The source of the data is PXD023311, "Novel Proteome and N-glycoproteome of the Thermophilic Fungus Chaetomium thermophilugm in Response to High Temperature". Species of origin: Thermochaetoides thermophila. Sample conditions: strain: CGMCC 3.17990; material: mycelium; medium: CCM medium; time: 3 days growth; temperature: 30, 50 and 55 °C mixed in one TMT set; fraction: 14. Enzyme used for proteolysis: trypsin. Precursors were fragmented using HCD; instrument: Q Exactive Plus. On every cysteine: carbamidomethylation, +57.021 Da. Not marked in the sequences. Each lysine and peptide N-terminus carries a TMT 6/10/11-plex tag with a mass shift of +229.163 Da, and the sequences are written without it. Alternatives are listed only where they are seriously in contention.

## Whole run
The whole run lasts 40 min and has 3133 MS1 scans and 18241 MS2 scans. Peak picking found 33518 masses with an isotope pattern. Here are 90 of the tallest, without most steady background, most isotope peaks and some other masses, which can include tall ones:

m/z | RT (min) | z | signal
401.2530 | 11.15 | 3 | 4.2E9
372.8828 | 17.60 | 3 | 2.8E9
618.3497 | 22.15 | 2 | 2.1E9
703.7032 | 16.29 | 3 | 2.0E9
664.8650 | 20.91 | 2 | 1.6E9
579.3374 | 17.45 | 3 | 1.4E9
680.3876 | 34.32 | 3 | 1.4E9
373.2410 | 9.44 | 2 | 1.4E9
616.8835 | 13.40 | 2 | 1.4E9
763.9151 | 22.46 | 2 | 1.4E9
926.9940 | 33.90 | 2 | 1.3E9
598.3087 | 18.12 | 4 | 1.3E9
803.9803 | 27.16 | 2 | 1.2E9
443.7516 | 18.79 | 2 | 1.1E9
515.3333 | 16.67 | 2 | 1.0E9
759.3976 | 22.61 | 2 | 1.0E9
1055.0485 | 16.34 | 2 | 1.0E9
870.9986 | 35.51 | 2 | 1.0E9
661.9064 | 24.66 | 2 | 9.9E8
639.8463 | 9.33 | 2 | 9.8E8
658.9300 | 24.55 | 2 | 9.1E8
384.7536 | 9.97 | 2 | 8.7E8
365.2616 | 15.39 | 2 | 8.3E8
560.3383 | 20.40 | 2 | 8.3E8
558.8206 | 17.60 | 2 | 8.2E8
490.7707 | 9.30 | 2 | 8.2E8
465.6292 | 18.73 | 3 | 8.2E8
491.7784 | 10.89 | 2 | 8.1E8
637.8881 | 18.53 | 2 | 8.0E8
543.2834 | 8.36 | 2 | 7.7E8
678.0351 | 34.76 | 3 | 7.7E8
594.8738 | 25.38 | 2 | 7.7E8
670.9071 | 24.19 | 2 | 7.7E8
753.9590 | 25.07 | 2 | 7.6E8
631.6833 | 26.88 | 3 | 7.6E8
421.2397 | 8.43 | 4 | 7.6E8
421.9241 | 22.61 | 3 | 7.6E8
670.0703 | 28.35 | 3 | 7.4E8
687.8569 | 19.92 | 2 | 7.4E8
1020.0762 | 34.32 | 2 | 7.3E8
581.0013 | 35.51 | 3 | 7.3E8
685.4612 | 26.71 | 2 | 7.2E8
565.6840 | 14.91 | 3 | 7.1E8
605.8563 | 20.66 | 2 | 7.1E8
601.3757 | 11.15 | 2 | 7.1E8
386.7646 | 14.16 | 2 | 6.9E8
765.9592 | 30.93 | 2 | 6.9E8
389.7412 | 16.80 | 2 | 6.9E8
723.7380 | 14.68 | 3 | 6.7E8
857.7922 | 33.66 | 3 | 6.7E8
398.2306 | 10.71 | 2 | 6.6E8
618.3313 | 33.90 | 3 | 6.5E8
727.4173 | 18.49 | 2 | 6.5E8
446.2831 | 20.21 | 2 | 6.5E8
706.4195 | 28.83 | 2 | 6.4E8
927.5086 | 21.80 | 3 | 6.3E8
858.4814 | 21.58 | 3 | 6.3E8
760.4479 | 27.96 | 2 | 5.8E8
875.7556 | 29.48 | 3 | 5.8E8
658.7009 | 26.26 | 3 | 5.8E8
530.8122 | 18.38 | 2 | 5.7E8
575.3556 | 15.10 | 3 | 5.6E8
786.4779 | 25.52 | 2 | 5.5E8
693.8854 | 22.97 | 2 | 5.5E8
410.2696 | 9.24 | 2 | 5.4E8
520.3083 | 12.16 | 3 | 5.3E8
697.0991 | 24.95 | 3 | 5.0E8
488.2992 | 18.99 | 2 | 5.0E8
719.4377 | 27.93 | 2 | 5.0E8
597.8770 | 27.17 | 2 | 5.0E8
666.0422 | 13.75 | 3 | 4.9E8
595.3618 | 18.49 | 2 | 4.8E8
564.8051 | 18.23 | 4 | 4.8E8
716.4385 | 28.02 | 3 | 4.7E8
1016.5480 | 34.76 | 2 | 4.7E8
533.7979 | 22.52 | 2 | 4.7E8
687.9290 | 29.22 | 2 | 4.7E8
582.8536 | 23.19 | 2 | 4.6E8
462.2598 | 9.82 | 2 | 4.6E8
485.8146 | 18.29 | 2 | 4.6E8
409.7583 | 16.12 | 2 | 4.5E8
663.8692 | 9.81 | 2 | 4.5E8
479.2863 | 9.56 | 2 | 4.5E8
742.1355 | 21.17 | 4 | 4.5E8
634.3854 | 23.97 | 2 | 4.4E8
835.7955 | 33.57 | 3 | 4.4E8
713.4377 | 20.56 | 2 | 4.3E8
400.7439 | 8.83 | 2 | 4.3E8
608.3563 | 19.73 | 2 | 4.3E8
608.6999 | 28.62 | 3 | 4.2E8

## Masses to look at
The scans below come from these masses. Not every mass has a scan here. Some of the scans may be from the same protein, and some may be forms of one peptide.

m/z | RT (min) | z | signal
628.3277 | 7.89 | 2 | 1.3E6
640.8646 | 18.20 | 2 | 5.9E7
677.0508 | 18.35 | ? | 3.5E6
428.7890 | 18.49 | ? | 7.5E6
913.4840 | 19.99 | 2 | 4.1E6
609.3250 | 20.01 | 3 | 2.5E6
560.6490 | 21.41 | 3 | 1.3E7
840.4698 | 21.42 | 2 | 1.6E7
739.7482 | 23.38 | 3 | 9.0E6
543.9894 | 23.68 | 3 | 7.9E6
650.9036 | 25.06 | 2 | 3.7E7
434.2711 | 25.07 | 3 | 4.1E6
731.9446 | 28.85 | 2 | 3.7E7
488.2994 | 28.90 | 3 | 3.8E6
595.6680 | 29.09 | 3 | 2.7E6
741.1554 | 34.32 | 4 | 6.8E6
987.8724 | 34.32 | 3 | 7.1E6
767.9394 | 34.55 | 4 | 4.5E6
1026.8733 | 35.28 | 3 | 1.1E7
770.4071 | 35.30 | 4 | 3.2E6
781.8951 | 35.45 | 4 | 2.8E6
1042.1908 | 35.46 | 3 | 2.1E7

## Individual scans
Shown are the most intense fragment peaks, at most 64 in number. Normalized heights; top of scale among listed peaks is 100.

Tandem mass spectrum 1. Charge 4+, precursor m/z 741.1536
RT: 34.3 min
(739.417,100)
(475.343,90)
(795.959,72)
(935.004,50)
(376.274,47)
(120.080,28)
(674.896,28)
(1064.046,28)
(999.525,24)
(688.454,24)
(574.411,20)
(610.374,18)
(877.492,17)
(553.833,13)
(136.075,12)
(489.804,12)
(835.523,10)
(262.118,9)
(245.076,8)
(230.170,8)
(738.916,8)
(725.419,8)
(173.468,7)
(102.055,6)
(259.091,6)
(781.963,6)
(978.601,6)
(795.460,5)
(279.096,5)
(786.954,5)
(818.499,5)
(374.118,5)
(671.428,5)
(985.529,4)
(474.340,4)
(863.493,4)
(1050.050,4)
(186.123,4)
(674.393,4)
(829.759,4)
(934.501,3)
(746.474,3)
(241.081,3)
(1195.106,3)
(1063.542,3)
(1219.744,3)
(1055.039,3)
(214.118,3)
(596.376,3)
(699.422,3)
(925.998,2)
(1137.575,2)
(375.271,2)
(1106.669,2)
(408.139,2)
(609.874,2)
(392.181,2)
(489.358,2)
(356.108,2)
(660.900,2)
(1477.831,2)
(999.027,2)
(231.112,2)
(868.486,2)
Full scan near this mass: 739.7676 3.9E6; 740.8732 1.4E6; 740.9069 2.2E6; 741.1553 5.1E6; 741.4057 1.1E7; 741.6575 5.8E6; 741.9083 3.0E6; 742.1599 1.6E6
Interpreted peaks:
102.055	imm E
120.080	imm F
136.075	imm Y
186.123	NV-CO internal
214.118	NV internal
230.170	whole tag
241.081	EE-H2O internal
245.076	DE internal
259.091	EE internal
262.118	FN internal
279.096	YD internal
356.108	DEE-H2O internal
374.118	DEE internal
376.274	y1
392.181	YLD internal
408.139	YDE internal
475.343	y2
489.804	b4²⁺
553.833	b5²⁺
574.411	y3
610.374	b6²⁺
671.428	y4-NH3
674.896	b7²⁺
688.454	y4
739.417	b8²⁺
786.954	b9-H2O²⁺
795.959	b9²⁺
818.499	y5-NH3
835.523	y5
868.486	b10-H2O²⁺
877.492	b10²⁺
925.998	b11-H2O²⁺
935.004	b11²⁺
978.601	b4
999.525	b12²⁺
1055.039	b13-H2O²⁺
1064.046	b13²⁺
1106.669	b5
1137.575	b14²⁺
1219.744	b6
1477.831	b8
Putative peptide: KYLDQIEELYDEEFNVVK
Probability: 99%
Protein: Arsenite translocating ATPase-like protein (CTHT_0061710, G0SFE0, Chaetomium thermophilum)

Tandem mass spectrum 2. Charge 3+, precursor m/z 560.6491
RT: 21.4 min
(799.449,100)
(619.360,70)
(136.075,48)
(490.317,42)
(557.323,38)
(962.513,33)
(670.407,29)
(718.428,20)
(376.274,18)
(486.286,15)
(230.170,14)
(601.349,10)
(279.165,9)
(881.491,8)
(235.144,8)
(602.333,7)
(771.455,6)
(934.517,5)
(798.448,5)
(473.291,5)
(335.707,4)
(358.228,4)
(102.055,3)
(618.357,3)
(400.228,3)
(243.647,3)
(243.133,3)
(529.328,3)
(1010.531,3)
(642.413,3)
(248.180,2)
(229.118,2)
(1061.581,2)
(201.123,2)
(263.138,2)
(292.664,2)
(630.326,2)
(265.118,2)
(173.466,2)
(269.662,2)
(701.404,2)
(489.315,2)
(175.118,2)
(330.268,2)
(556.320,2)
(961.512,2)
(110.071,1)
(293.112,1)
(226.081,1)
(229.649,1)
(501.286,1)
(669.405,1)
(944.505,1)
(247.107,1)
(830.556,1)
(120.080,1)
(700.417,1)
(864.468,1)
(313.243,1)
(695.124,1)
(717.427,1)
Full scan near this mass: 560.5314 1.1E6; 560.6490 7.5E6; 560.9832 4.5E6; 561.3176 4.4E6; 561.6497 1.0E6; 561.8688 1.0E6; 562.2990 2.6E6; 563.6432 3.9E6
Interpreted peaks:
102.055	imm E
136.075	imm Y
201.123	VE-CO internal
229.118	VE internal
230.170	whole tag
235.144	YV-CO internal
243.133	LE internal
263.138	YV internal
265.118	EY-CO internal
293.112	EY internal
358.228	b1
376.274	y1
473.291	y2-NH3
486.286	b2
490.317	y2
529.328	a3
557.323	b3
601.349	y3-H2O
602.333	y3-NH3
619.360	y3
642.413	a4
670.407	b4
700.417	y4-H2O
701.404	y4-NH3
718.428	y4
771.455	a5
799.449	b5
864.468	y5-NH3
881.491	y5
934.517	a6
944.505	b6-H2O
962.513	b6
1010.531	y6
1061.581	b7
Putative peptide: QQALEYVENK
Probability: 99%
Protein: leucine--tRNA ligase (CTHT_0015400, G0S1Z5, Chaetomium thermophilum)

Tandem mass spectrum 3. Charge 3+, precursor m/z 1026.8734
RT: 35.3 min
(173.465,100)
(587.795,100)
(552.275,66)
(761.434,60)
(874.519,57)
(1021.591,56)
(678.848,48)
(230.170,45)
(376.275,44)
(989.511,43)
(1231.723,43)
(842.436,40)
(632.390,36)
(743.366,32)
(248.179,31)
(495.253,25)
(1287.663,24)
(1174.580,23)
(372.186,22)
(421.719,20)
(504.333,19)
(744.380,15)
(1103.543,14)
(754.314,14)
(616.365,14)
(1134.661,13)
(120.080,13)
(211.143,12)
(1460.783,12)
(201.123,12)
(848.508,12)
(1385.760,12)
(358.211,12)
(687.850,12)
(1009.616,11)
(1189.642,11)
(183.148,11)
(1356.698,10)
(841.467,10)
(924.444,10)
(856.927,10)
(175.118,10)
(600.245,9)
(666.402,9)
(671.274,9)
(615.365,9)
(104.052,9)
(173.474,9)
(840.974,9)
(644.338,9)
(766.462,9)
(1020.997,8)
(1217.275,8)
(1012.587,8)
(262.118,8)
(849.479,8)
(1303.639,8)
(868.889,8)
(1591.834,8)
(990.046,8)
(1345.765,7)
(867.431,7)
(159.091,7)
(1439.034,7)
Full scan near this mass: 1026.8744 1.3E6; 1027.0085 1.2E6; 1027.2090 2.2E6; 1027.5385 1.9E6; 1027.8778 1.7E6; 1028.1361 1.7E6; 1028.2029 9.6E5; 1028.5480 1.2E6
Interpreted peaks:
104.052	imm M
120.080	imm F
183.148	PL-CO internal
201.123	LS internal
211.143	PL internal
230.170	whole tag
262.118	NF internal
358.211	PLF internal
372.186	b4²⁺
376.275	y1
421.719	b5²⁺
495.253	b6²⁺
504.333	y2
552.275	b7²⁺
587.795	b8²⁺
615.365	y3-NH3
616.365	y8²⁺
632.390	y3
644.338	b9²⁺
678.848	b10-H2O²⁺
687.850	b10²⁺
743.366	b4
761.434	y4
842.436	b5
867.431	b13²⁺
874.519	y5
924.444	b14²⁺
989.511	b6
1020.997	b16-NH3²⁺
1021.591	y6
1103.543	b7
1134.661	y7
1174.580	b8
1231.723	y8
1287.663	b9
1345.765	y9
1356.698	y21²⁺
1460.783	y10
1591.834	y11
Putative peptide: HNFDVFNALSLMDNPLFLEQQK
Probability: 99%
Protein: Glycylpeptide N-tetradecanoyltransferase (CTHT_0018070, G0S2Q3, Chaetomium thermophilum)

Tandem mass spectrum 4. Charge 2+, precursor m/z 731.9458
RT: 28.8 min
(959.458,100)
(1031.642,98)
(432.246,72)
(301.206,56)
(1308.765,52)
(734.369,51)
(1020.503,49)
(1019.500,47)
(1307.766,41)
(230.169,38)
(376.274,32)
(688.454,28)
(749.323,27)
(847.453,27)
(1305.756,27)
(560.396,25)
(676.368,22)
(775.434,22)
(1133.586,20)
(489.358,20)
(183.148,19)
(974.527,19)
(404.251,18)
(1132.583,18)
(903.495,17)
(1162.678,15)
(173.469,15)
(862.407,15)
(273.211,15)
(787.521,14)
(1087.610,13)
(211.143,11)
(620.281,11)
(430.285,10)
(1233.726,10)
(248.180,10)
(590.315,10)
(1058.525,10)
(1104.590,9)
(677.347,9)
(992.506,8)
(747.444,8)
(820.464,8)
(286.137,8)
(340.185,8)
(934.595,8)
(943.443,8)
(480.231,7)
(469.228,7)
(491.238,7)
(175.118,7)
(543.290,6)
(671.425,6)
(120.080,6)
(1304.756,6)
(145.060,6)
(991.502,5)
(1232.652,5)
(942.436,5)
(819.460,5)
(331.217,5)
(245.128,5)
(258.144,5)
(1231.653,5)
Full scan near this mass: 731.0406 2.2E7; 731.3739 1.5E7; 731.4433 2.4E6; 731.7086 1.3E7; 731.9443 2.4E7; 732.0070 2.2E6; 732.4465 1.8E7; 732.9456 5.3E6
Interpreted peaks:
120.080	imm F
230.169	whole tag
273.211	a1
301.206	b1
376.274	y1
404.251	a2
432.246	b2
489.358	y2
543.290	PFVQA internal
560.396	y3
671.425	y4-NH3
676.368	b4
688.454	y4
747.444	a5
775.434	b5
787.521	y5
903.495	b6
934.595	y6
974.527	b7
1031.642	y7
1087.610	b8
1162.678	y8
Putative peptide: AMPFVQALK
Probability: 99%
Protein: leucine--tRNA ligase (CTHT_0015400, G0S1Z5, Chaetomium thermophilum)

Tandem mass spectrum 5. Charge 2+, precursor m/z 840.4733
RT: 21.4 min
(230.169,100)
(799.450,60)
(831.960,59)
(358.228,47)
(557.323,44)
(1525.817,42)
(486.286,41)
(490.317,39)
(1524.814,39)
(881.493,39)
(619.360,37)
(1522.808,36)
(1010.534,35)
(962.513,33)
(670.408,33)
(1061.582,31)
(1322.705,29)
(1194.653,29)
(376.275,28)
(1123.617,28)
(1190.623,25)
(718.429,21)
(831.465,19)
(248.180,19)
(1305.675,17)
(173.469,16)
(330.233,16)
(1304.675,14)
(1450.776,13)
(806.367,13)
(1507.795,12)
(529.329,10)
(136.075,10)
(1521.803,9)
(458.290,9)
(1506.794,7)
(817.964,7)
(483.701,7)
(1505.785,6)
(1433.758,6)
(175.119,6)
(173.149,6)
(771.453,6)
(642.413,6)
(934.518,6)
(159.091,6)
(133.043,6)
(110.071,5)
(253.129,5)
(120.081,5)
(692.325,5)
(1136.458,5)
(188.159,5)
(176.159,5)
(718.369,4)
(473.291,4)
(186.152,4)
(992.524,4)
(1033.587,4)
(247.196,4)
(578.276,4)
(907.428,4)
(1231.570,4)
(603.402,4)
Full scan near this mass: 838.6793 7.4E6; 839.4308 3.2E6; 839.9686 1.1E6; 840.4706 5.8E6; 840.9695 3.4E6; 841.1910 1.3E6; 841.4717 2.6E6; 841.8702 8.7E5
Same neutral mass as scan 2, in a different charge state and at about the same time. Recurring here: scan 2's b6, b7, y1, y2, y3, y4, y5 and y6.
Interpreted peaks:
136.075	imm Y
230.169	whole tag
330.233	a1
358.228	b1
376.275	y1
458.290	a2
473.291	y2-NH3
486.286	b2
490.317	y2
529.329	a3
557.323	b3
619.360	y3
642.413	a4
670.408	b4
718.429	y4
771.453	a5
799.450	b5
831.465	parent-H2O²⁺
831.960	parent-NH3²⁺
881.493	y5
934.518	a6
962.513	b6
992.524	y6-H2O
1010.534	y6
1033.587	a7
1061.582	b7
1123.617	y7
1190.623	b8
1194.653	y8
1304.675	b9
1305.675	y9-NH3
1322.705	y9
Putative peptide: QQALEYVENK
Probability: 99%
Protein: leucine--tRNA ligase (CTHT_0015400, G0S1Z5, Chaetomium thermophilum)

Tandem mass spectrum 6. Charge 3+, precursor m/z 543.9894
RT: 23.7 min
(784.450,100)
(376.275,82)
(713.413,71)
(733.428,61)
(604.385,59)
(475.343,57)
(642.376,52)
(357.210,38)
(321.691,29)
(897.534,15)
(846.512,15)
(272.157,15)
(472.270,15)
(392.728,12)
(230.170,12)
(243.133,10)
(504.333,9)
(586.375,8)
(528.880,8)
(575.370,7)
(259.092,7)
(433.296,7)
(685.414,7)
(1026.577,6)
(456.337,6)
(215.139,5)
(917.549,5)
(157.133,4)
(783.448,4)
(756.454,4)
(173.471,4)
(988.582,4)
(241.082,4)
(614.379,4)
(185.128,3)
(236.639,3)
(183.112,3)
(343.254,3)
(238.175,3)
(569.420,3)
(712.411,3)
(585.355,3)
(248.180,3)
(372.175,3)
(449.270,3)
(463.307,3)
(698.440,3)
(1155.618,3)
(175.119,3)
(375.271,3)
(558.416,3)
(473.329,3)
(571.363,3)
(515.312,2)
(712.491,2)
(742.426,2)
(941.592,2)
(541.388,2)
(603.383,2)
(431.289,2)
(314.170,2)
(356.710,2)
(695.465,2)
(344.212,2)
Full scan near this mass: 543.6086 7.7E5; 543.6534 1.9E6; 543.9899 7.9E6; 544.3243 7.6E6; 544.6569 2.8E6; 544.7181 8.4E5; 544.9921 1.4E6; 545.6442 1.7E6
Interpreted peaks:
157.133	AL-CO internal
185.128	AL internal
215.139	LE-CO internal
230.170	whole tag
238.175	y2²⁺
241.082	EE-H2O internal
243.133	LE internal
259.092	EE internal
314.170	ALE internal
344.212	b1
372.175	LEE internal
376.275	y1
472.270	b2
475.343	y2
515.312	a3
586.375	y3-H2O
604.385	y3
614.379	a4
642.376	b4
685.414	a5
713.413	b5
733.428	y4
756.454	a6
784.450	b6
846.512	y5
897.534	b7
917.549	y6
988.582	y7
1026.577	b8
1155.618	b9
Putative peptide: NQAVAALEEVK
Probability: 99%
Protein: Isoleucine--tRNA ligase, mitochondrial (CTHT_0073700, G0SHX4, Chaetomium thermophilum)

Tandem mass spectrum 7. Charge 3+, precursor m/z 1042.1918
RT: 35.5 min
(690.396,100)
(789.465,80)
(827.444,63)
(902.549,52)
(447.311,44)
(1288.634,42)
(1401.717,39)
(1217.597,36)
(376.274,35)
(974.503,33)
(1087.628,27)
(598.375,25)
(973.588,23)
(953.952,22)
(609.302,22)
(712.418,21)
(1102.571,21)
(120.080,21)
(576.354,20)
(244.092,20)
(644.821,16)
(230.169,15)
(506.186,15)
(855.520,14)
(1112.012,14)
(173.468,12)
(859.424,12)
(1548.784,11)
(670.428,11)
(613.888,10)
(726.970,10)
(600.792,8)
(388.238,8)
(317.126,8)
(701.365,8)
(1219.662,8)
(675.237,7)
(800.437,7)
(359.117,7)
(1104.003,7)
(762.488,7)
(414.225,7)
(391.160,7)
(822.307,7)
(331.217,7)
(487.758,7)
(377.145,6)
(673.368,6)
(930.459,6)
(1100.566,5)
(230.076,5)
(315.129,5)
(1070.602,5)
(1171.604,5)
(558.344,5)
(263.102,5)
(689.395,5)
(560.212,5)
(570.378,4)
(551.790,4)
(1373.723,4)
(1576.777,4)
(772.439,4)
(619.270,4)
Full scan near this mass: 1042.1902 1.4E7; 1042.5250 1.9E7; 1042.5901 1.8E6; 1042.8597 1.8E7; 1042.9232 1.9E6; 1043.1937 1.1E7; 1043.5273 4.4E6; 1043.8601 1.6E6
Interpreted peaks:
120.080	imm F
230.076	ND internal
230.169	whole tag
244.092	QD internal
263.102	DF internal
315.129	QDA internal
317.126	MNA internal
331.217	b1
359.117	DNE internal
376.274	y1
377.145	NDF internal
388.238	b2
391.160	DFQ internal
447.311	y2
506.186	DFQD internal
558.344	y3-H2O
570.378	a4
576.354	y3
598.375	b4
673.368	y4-NH3
690.396	y4
712.418	b5
772.439	y5-NH3
789.465	y5
827.444	b6
902.549	y6
973.588	y7
974.503	b7
1070.602	y8-NH3
1087.628	y8
1102.571	b8
1217.597	b9
1288.634	b10
1373.723	a11
1401.717	b11
1548.784	b12
1576.777	y12
Putative peptide: TGPLNDFQDALFDNEMNALVNEAK
Probability: 99%
Protein: leucine--tRNA ligase (CTHT_0015400, G0S1Z5, Chaetomium thermophilum)

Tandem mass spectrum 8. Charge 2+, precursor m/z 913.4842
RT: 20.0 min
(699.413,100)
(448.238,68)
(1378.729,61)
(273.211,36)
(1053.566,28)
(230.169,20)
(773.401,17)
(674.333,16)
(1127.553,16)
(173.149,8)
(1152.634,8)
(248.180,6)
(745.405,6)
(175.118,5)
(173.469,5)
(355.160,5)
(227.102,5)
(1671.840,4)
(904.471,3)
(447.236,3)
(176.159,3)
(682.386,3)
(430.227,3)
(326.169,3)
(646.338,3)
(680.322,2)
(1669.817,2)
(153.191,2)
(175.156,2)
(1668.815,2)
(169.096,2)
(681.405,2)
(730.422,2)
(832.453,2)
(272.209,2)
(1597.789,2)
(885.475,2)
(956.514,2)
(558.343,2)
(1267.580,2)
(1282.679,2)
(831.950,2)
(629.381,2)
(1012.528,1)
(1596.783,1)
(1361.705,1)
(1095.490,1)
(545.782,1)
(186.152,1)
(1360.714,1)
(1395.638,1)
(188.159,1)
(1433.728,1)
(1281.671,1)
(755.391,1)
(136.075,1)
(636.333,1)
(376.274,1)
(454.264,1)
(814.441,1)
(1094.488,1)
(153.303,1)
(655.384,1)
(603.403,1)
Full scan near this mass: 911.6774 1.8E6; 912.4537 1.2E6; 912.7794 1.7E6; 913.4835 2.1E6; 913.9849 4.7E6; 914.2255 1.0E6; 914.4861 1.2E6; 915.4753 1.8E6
Interpreted peaks:
169.096	PA internal
175.118	y1
227.102	PE internal
230.169	whole tag
326.169	PEV internal
355.160	PAAD internal
448.238	b1
454.264	PALTA internal
646.338	a3
674.333	b3
681.405	y7-H2O
682.386	y7-NH3
699.413	y7
745.405	a4
755.391	b4-H2O
773.401	b4
814.441	y8
885.475	y9
904.471	parent-H2O²⁺
956.514	y10
1012.528	b7
1053.566	y11
1127.553	b8
1152.634	y12
1281.671	y13
1282.679	y13 M+1
1360.714	y14-H2O
1361.705	y14-NH3
1378.729	y14
Putative peptide: W[Dioxidation]PEVPAADPALTAAR
Probability: 90%
Protein: leucine--tRNA ligase (CTHT_0015400, G0S1Z5, Chaetomium thermophilum)

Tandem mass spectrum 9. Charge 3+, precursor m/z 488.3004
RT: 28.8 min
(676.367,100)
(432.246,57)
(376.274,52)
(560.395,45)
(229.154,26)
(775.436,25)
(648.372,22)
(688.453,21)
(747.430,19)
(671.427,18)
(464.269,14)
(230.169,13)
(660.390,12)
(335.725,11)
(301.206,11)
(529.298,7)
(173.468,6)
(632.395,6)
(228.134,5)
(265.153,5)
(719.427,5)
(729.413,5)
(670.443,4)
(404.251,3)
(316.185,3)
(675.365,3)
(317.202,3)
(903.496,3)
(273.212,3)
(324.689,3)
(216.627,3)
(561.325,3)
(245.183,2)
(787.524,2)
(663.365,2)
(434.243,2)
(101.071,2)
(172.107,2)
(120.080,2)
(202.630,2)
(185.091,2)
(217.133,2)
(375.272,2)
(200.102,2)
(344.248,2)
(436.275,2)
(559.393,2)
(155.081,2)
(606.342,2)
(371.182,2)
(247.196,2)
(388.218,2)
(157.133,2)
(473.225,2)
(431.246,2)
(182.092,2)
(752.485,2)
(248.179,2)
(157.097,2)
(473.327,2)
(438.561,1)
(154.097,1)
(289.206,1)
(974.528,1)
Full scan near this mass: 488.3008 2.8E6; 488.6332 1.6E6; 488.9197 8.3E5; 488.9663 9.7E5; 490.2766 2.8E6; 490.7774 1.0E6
The same neutral mass as scan 4, at another charge and at about the same time. The peaks in common include scan 4's b4, b5, b6, b7, y1, y3, y4 and y5.
Interpreted peaks:
101.071	imm Q
120.080	imm F
172.107	QA-CO internal
200.102	QA internal
228.134	VQ internal
230.169	whole tag
245.183	y2²⁺
273.212	a1
301.206	b1
376.274	y1
404.251	a2
432.246	b2
529.298	b3
560.395	y3
648.372	a4
670.443	y4-H2O
671.427	y4-NH3
676.367	b4
688.453	y4
775.436	b5
787.524	y5
903.496	b6
974.528	b7
Putative peptide: AMPFVQALK
Probability: 99%
Protein: leucine--tRNA ligase (CTHT_0015400, G0S1Z5, Chaetomium thermophilum)

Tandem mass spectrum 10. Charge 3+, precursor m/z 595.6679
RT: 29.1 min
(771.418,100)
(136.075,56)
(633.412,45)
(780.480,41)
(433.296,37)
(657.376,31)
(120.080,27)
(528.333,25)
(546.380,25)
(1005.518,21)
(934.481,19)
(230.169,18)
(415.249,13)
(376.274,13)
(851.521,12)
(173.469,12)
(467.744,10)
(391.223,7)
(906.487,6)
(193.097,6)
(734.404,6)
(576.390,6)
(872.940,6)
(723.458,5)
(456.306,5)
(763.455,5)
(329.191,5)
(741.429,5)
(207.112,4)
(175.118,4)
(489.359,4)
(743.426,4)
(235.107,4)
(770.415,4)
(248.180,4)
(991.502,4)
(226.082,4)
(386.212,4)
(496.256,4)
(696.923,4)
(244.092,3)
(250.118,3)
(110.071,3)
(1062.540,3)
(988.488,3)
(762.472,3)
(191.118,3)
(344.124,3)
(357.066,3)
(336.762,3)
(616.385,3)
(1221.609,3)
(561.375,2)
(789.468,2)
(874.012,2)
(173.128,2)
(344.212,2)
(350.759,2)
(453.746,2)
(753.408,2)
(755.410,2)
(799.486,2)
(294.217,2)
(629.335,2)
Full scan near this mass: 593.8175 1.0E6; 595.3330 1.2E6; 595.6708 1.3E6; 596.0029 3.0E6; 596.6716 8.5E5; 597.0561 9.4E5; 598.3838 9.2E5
Interpreted peaks: none
Putative peptide: unassigned

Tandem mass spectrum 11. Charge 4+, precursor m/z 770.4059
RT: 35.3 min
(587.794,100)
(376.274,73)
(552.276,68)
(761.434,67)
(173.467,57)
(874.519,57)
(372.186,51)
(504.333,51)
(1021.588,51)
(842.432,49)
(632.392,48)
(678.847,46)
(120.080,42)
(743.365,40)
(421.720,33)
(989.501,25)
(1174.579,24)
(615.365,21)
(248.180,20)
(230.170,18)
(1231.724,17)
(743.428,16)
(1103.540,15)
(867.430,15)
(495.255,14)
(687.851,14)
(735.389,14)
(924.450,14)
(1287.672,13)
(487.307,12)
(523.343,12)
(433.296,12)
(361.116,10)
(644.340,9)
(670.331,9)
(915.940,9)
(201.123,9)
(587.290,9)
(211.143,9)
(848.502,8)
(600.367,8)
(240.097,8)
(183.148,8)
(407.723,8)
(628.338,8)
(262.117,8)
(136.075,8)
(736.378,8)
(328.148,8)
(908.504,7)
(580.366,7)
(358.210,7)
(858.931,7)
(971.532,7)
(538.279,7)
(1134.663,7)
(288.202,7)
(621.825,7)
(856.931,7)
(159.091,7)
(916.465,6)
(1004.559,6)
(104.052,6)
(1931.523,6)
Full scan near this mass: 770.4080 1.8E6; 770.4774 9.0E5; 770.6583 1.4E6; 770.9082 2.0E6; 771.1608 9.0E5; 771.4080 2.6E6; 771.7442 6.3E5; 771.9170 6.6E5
Same neutral mass as scan 3, at another charge and at about the same time. Recurring here: scan 3's y1, y2, y3, y4, y5, y6, y7 and y8.
Interpreted peaks:
104.052	imm M
120.080	imm F
183.148	PL-CO internal
201.123	LS internal
211.143	PL internal
230.170	whole tag
262.117	NF internal
358.210	PLF internal
361.116	MDN internal
372.186	b4²⁺
376.274	y1
421.720	b5²⁺
487.307	y2-NH3
495.255	b6²⁺
504.333	y2
552.276	b7²⁺
587.794	b8²⁺
615.365	y3-NH3
628.338	b3
632.392	y3
644.340	b9²⁺
678.847	b10-H2O²⁺
687.851	b10²⁺
735.389	b11-H2O²⁺
743.365	b4
743.428	y4-H2O
761.434	y4
842.432	b5
867.430	b13²⁺
874.519	y5
915.940	b14-NH3²⁺
924.450	b14²⁺
989.501	b6
1004.559	y6-NH3
1021.588	y6
1103.540	b7
1134.663	y7
1174.579	b8
1231.724	y8
1287.672	b9
Putative peptide: HNFDVFNALSLMDNPLFLEQQK
Probability: 99%
Protein: Glycylpeptide N-tetradecanoyltransferase (CTHT_0018070, G0S2Q3, Chaetomium thermophilum)

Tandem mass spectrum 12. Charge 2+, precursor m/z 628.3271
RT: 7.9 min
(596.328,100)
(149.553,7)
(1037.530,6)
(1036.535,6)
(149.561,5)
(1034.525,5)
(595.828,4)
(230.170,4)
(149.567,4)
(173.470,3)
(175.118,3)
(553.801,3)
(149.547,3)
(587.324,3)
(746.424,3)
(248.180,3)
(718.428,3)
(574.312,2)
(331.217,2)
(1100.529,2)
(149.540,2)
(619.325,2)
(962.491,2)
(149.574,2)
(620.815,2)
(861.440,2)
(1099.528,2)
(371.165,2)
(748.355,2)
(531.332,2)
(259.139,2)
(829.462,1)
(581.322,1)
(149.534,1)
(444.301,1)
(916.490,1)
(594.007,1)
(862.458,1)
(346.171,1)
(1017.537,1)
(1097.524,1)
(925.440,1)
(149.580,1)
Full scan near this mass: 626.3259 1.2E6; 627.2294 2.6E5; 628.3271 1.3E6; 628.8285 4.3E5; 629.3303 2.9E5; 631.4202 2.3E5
Interpreted peaks:
175.118	y1
230.170	whole tag
259.139	y2-NH3
331.217	b1
346.171	y3-NH3
444.301	b2
531.332	b3
596.328	parent-CH4SO²⁺
619.325	parent-H2O²⁺
718.428	a5
746.424	b5
748.355	y7-CH4SO
829.462	b6-CH4SO
861.440	y8-CH4SO
916.490	b7-CH4SO
925.440	y8
1017.537	b8-CH4SO
Putative peptide: TLSSQM[Oxidation]STR
Probability: 90%
Protein: Endoplasmic reticulum chaperone BiP (CTHT_0044200, G0S916, Chaetomium thermophilum)

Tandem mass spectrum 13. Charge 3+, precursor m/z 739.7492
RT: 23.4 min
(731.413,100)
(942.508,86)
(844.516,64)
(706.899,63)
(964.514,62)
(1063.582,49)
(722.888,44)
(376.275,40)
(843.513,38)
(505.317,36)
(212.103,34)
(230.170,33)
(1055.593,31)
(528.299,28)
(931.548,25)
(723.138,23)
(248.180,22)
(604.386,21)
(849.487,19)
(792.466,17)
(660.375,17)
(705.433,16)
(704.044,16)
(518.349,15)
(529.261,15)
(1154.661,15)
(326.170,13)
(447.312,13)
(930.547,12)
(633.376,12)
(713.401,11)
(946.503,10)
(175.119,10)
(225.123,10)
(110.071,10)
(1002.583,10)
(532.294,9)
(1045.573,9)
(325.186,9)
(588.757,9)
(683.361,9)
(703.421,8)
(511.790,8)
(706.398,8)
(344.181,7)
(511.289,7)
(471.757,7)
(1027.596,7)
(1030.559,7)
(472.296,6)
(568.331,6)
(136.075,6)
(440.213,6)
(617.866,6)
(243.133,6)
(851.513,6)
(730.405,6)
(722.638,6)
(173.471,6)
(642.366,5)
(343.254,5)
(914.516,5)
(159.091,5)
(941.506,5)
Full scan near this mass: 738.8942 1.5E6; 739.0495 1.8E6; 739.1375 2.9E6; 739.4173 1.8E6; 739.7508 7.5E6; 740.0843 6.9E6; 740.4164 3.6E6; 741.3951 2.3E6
Interpreted peaks:
212.103	PN internal
230.170	whole tag
325.186	PNL internal
343.254	b1
376.275	y1
472.296	b2
505.317	y2
532.294	y8²⁺
604.386	y3
642.366	b4-H2O
660.375	b4
703.421	a5
705.433	y4
713.401	b5-H2O
731.413	b5
792.466	y5
849.487	y6
914.516	a7
942.508	b7
946.503	y7-H2O
964.514	y7
1027.596	a8
1045.573	y8-H2O
1055.593	b8
1063.582	y8
1154.661	b9
Putative peptide: LETSAPNLVVN[Deamidated]GSTVEK
Probability: 99%
Protein: R3H domain-containing protein (CTHT_0052000, G0SDJ4, Chaetomium thermophilum)

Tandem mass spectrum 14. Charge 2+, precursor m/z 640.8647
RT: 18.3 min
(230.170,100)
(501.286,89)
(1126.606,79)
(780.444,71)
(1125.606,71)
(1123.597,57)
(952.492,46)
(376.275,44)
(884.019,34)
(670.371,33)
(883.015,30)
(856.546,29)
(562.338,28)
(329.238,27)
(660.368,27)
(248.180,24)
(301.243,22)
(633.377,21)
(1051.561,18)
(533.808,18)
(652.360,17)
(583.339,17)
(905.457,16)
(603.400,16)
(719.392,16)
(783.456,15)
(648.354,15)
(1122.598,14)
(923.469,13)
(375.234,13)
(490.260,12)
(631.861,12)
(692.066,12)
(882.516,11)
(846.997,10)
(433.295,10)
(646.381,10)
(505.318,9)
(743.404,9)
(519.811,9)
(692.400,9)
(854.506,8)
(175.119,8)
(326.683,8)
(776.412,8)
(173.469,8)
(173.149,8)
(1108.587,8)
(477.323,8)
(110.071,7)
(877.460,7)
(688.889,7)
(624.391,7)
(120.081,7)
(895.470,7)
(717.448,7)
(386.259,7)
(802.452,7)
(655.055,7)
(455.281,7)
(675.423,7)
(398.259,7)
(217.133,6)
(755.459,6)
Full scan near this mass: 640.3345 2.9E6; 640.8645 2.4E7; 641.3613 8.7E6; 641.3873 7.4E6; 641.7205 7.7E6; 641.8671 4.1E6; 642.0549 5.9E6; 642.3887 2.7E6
Interpreted peaks:
120.081	imm F
230.170	whole tag
301.243	a1
329.238	b1
376.275	y1
386.259	b2
501.286	b3
505.318	y2
562.338	y3
631.861	parent-H2O²⁺
633.377	y4
648.354	b4
719.392	b5
776.412	b6
780.444	y5
877.460	y6-H2O
895.470	y6
905.457	b7
952.492	y7
Putative peptide: VGDFAGEK
Probability: 99%
Protein: leucine--tRNA ligase (CTHT_0015400, G0S1Z5, Chaetomium thermophilum)

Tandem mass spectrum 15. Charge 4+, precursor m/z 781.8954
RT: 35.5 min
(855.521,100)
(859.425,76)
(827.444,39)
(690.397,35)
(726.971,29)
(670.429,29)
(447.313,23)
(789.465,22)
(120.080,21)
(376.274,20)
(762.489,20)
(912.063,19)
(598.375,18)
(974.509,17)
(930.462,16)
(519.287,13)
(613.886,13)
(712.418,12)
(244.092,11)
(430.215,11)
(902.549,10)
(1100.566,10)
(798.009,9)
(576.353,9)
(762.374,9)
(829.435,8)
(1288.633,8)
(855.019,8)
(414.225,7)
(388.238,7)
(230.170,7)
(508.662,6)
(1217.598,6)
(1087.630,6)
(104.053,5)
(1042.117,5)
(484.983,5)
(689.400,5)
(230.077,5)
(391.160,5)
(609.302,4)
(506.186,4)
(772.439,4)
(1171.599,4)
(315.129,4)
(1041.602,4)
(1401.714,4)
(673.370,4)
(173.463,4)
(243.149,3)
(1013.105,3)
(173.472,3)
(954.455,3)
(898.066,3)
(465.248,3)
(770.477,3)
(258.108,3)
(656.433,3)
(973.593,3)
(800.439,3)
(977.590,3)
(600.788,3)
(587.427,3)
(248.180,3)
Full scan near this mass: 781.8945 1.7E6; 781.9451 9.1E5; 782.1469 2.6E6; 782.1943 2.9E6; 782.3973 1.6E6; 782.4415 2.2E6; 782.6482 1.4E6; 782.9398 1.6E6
The same neutral mass as scan 7, in a different charge state and at about the same time. Recurring here: that scan's y1, y2, y3, y4, y5, y6, y7 and y8.
Interpreted peaks:
104.053	imm M
120.080	imm F
230.170	whole tag
315.129	QDA internal
376.274	y1
388.238	b2
391.160	DFQ internal
447.313	y2
506.186	DFQD internal
576.353	y3
598.375	b4
673.370	y4-NH3
690.397	y4
712.418	b5
772.439	y5-NH3
789.465	y5
827.444	b6
902.549	y6
973.593	y7
974.509	b7
1087.630	y8
1217.598	b9
1288.633	b10
1401.714	b11
Putative peptide: TGPLNDFQDALFDNEMNALVNEAK
Probability: 99%
Protein: leucine--tRNA ligase (CTHT_0015400, G0S1Z5, Chaetomium thermophilum)

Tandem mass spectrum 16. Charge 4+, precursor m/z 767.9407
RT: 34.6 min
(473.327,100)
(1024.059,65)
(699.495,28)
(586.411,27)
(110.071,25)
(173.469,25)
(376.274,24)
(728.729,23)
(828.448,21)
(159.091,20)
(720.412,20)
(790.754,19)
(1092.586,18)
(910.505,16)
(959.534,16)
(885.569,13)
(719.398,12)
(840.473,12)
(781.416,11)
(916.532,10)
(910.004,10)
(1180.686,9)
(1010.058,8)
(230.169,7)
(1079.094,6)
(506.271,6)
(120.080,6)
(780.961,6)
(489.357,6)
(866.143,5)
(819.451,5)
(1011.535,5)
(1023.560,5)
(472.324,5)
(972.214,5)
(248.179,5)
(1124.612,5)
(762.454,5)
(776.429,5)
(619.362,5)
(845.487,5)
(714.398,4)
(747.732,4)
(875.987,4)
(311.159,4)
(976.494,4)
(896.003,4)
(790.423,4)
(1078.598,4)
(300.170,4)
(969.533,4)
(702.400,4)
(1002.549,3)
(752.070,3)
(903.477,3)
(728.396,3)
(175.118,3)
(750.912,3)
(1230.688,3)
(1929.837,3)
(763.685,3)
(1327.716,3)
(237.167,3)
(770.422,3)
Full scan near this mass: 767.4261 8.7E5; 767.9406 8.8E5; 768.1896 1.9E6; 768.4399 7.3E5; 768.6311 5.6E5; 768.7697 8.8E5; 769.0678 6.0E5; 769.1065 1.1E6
Interpreted peaks:
110.071	imm H
120.080	imm F
159.091	imm W
230.169	whole tag
237.167	y2²⁺
300.170	WL internal
376.274	y1
473.327	y2
586.411	y3
619.362	b3
699.495	y4
702.400	b4-H2O
720.412	b4
728.729	b14³⁺
763.685	parent-NH3⁴⁺
780.961	b9²⁺
790.754	b15³⁺
828.448	b16³⁺
845.487	b10²⁺
866.143	b17³⁺
885.569	y5
910.004	b11²⁺
910.505	b11²⁺ M+1
916.532	b6
959.534	b12²⁺
1024.059	b13²⁺
1092.586	b14²⁺
Putative peptide: FELTPVWTKEEVEHWLLPK
Probability: 99%
Protein: Glycylpeptide N-tetradecanoyltransferase (CTHT_0018070, G0S2Q3, Chaetomium thermophilum)

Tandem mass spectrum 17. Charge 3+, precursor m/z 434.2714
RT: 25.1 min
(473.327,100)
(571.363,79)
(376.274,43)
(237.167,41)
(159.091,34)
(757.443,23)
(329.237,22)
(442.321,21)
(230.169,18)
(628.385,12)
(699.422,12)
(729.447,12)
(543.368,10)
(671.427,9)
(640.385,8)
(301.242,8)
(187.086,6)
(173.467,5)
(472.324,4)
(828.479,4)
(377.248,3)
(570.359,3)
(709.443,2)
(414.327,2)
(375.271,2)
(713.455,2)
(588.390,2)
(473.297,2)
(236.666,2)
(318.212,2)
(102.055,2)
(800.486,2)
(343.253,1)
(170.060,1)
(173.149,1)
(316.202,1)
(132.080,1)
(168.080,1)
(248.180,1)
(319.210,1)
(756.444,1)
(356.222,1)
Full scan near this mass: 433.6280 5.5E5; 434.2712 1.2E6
Interpreted peaks:
102.055	imm E
159.091	imm W
230.169	whole tag
237.167	y2²⁺
301.242	a1
329.237	b1
376.274	y1
414.327	a2
442.321	b2
473.327	y2
543.368	a3
571.363	b3
729.447	a4
757.443	b4
800.486	a5
828.479	b5
Putative peptide: VIEWAPK
Probability: 99%
Protein: leucine--tRNA ligase (CTHT_0015400, G0S1Z5, Chaetomium thermophilum)

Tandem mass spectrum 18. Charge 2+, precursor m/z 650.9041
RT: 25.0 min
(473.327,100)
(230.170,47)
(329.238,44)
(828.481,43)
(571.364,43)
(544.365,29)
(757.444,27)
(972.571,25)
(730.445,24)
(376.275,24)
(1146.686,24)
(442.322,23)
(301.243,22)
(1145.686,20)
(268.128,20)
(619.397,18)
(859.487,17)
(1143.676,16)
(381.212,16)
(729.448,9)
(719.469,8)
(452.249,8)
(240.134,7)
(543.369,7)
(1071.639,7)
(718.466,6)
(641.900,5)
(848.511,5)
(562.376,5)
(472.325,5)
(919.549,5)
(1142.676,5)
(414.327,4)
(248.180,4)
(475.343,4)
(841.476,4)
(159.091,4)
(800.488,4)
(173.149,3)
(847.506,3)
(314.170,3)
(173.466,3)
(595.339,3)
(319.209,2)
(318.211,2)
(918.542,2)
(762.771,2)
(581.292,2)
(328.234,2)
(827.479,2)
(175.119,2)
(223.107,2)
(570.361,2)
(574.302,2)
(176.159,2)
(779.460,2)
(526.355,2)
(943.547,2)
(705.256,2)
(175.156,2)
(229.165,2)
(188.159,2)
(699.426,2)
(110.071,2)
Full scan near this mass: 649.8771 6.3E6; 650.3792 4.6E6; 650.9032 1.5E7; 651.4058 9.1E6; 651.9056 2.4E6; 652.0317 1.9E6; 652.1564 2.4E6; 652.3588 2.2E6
Same neutral mass as scan 17, at another charge and at about the same time. Recurring here: that scan's b1, b2, b3, b4, b5, y1 and y2.
Interpreted peaks:
159.091	imm W
230.170	whole tag
301.243	a1
329.238	b1
376.275	y1
414.327	a2
442.322	b2
473.327	y2
526.355	y3-H2O
543.369	a3
544.365	y3
571.364	b3
641.900	parent-H2O²⁺
729.448	a4
730.445	y4
757.444	b4
800.488	a5
828.481	b5
841.476	y5-H2O
859.487	y5
972.571	y6
Putative peptide: VIEWAPK
Probability: 99%
Protein: leucine--tRNA ligase (CTHT_0015400, G0S1Z5, Chaetomium thermophilum)

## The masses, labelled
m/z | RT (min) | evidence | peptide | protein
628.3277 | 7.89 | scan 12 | TLSSQM[Oxidation]STR | Endoplasmic reticulum chaperone BiP (G0S916)
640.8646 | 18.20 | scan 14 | VGDFAGEK | leucine--tRNA ligase (G0S1Z5)
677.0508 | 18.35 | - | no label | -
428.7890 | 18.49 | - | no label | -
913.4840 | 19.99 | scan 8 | W[Dioxidation]PEVPAADPALTAAR | leucine--tRNA ligase (G0S1Z5)
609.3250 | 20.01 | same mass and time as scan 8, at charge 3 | W[Dioxidation]PEVPAADPALTAAR | leucine--tRNA ligase (G0S1Z5)
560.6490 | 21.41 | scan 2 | QQALEYVENK | leucine--tRNA ligase (G0S1Z5)
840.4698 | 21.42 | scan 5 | QQALEYVENK | leucine--tRNA ligase (G0S1Z5)
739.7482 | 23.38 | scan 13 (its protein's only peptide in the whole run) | LETSAPNLVVN[Deamidated]GSTVEK | R3H domain-containing protein (G0SDJ4) (rests on one peptide)
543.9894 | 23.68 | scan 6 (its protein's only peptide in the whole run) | NQAVAALEEVK | Isoleucine--tRNA ligase, mitochondrial (G0SHX4) (rests on one peptide)
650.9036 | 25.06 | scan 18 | VIEWAPK | leucine--tRNA ligase (G0S1Z5)
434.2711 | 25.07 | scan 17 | VIEWAPK | leucine--tRNA ligase (G0S1Z5)
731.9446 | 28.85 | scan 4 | AMPFVQALK | leucine--tRNA ligase (G0S1Z5)
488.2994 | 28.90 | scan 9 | AMPFVQALK | leucine--tRNA ligase (G0S1Z5)
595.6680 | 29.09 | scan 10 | no label | -
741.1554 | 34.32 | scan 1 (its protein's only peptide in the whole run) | KYLDQIEELYDEEFNVVK | Arsenite translocating ATPase-like protein (G0SFE0) (rests on one peptide)
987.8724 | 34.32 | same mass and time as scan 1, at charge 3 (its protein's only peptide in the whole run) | KYLDQIEELYDEEFNVVK | Arsenite translocating ATPase-like protein (G0SFE0) (rests on one peptide)
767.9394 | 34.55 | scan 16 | FELTPVWTKEEVEHWLLPK | Glycylpeptide N-tetradecanoyltransferase (G0S2Q3)
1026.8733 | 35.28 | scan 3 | HNFDVFNALSLMDNPLFLEQQK | Glycylpeptide N-tetradecanoyltransferase (G0S2Q3)
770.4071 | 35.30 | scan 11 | HNFDVFNALSLMDNPLFLEQQK | Glycylpeptide N-tetradecanoyltransferase (G0S2Q3)
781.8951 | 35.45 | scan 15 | TGPLNDFQDALFDNEMNALVNEAK | leucine--tRNA ligase (G0S1Z5)
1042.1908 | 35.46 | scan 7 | TGPLNDFQDALFDNEMNALVNEAK | leucine--tRNA ligase (G0S1Z5)

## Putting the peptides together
- Scans 2, 4, 5, 7, 8, 9, 14, 15, 17 and 18: 6 peptides of leucine--tRNA ligase (CTHT_0015400, G0S1Z5, Chaetomium thermophilum). These scans cover residues 302-308, 510-517, 572-581, 822-845, 925-939 and 1026-1034 of its 1121 residues.
- Scans 3, 11 and 16: 2 peptides of Glycylpeptide N-tetradecanoyltransferase (CTHT_0018070, G0S2Q3, Chaetomium thermophilum). These scans cover residues 412-430 and 514-535 of its 578 residues.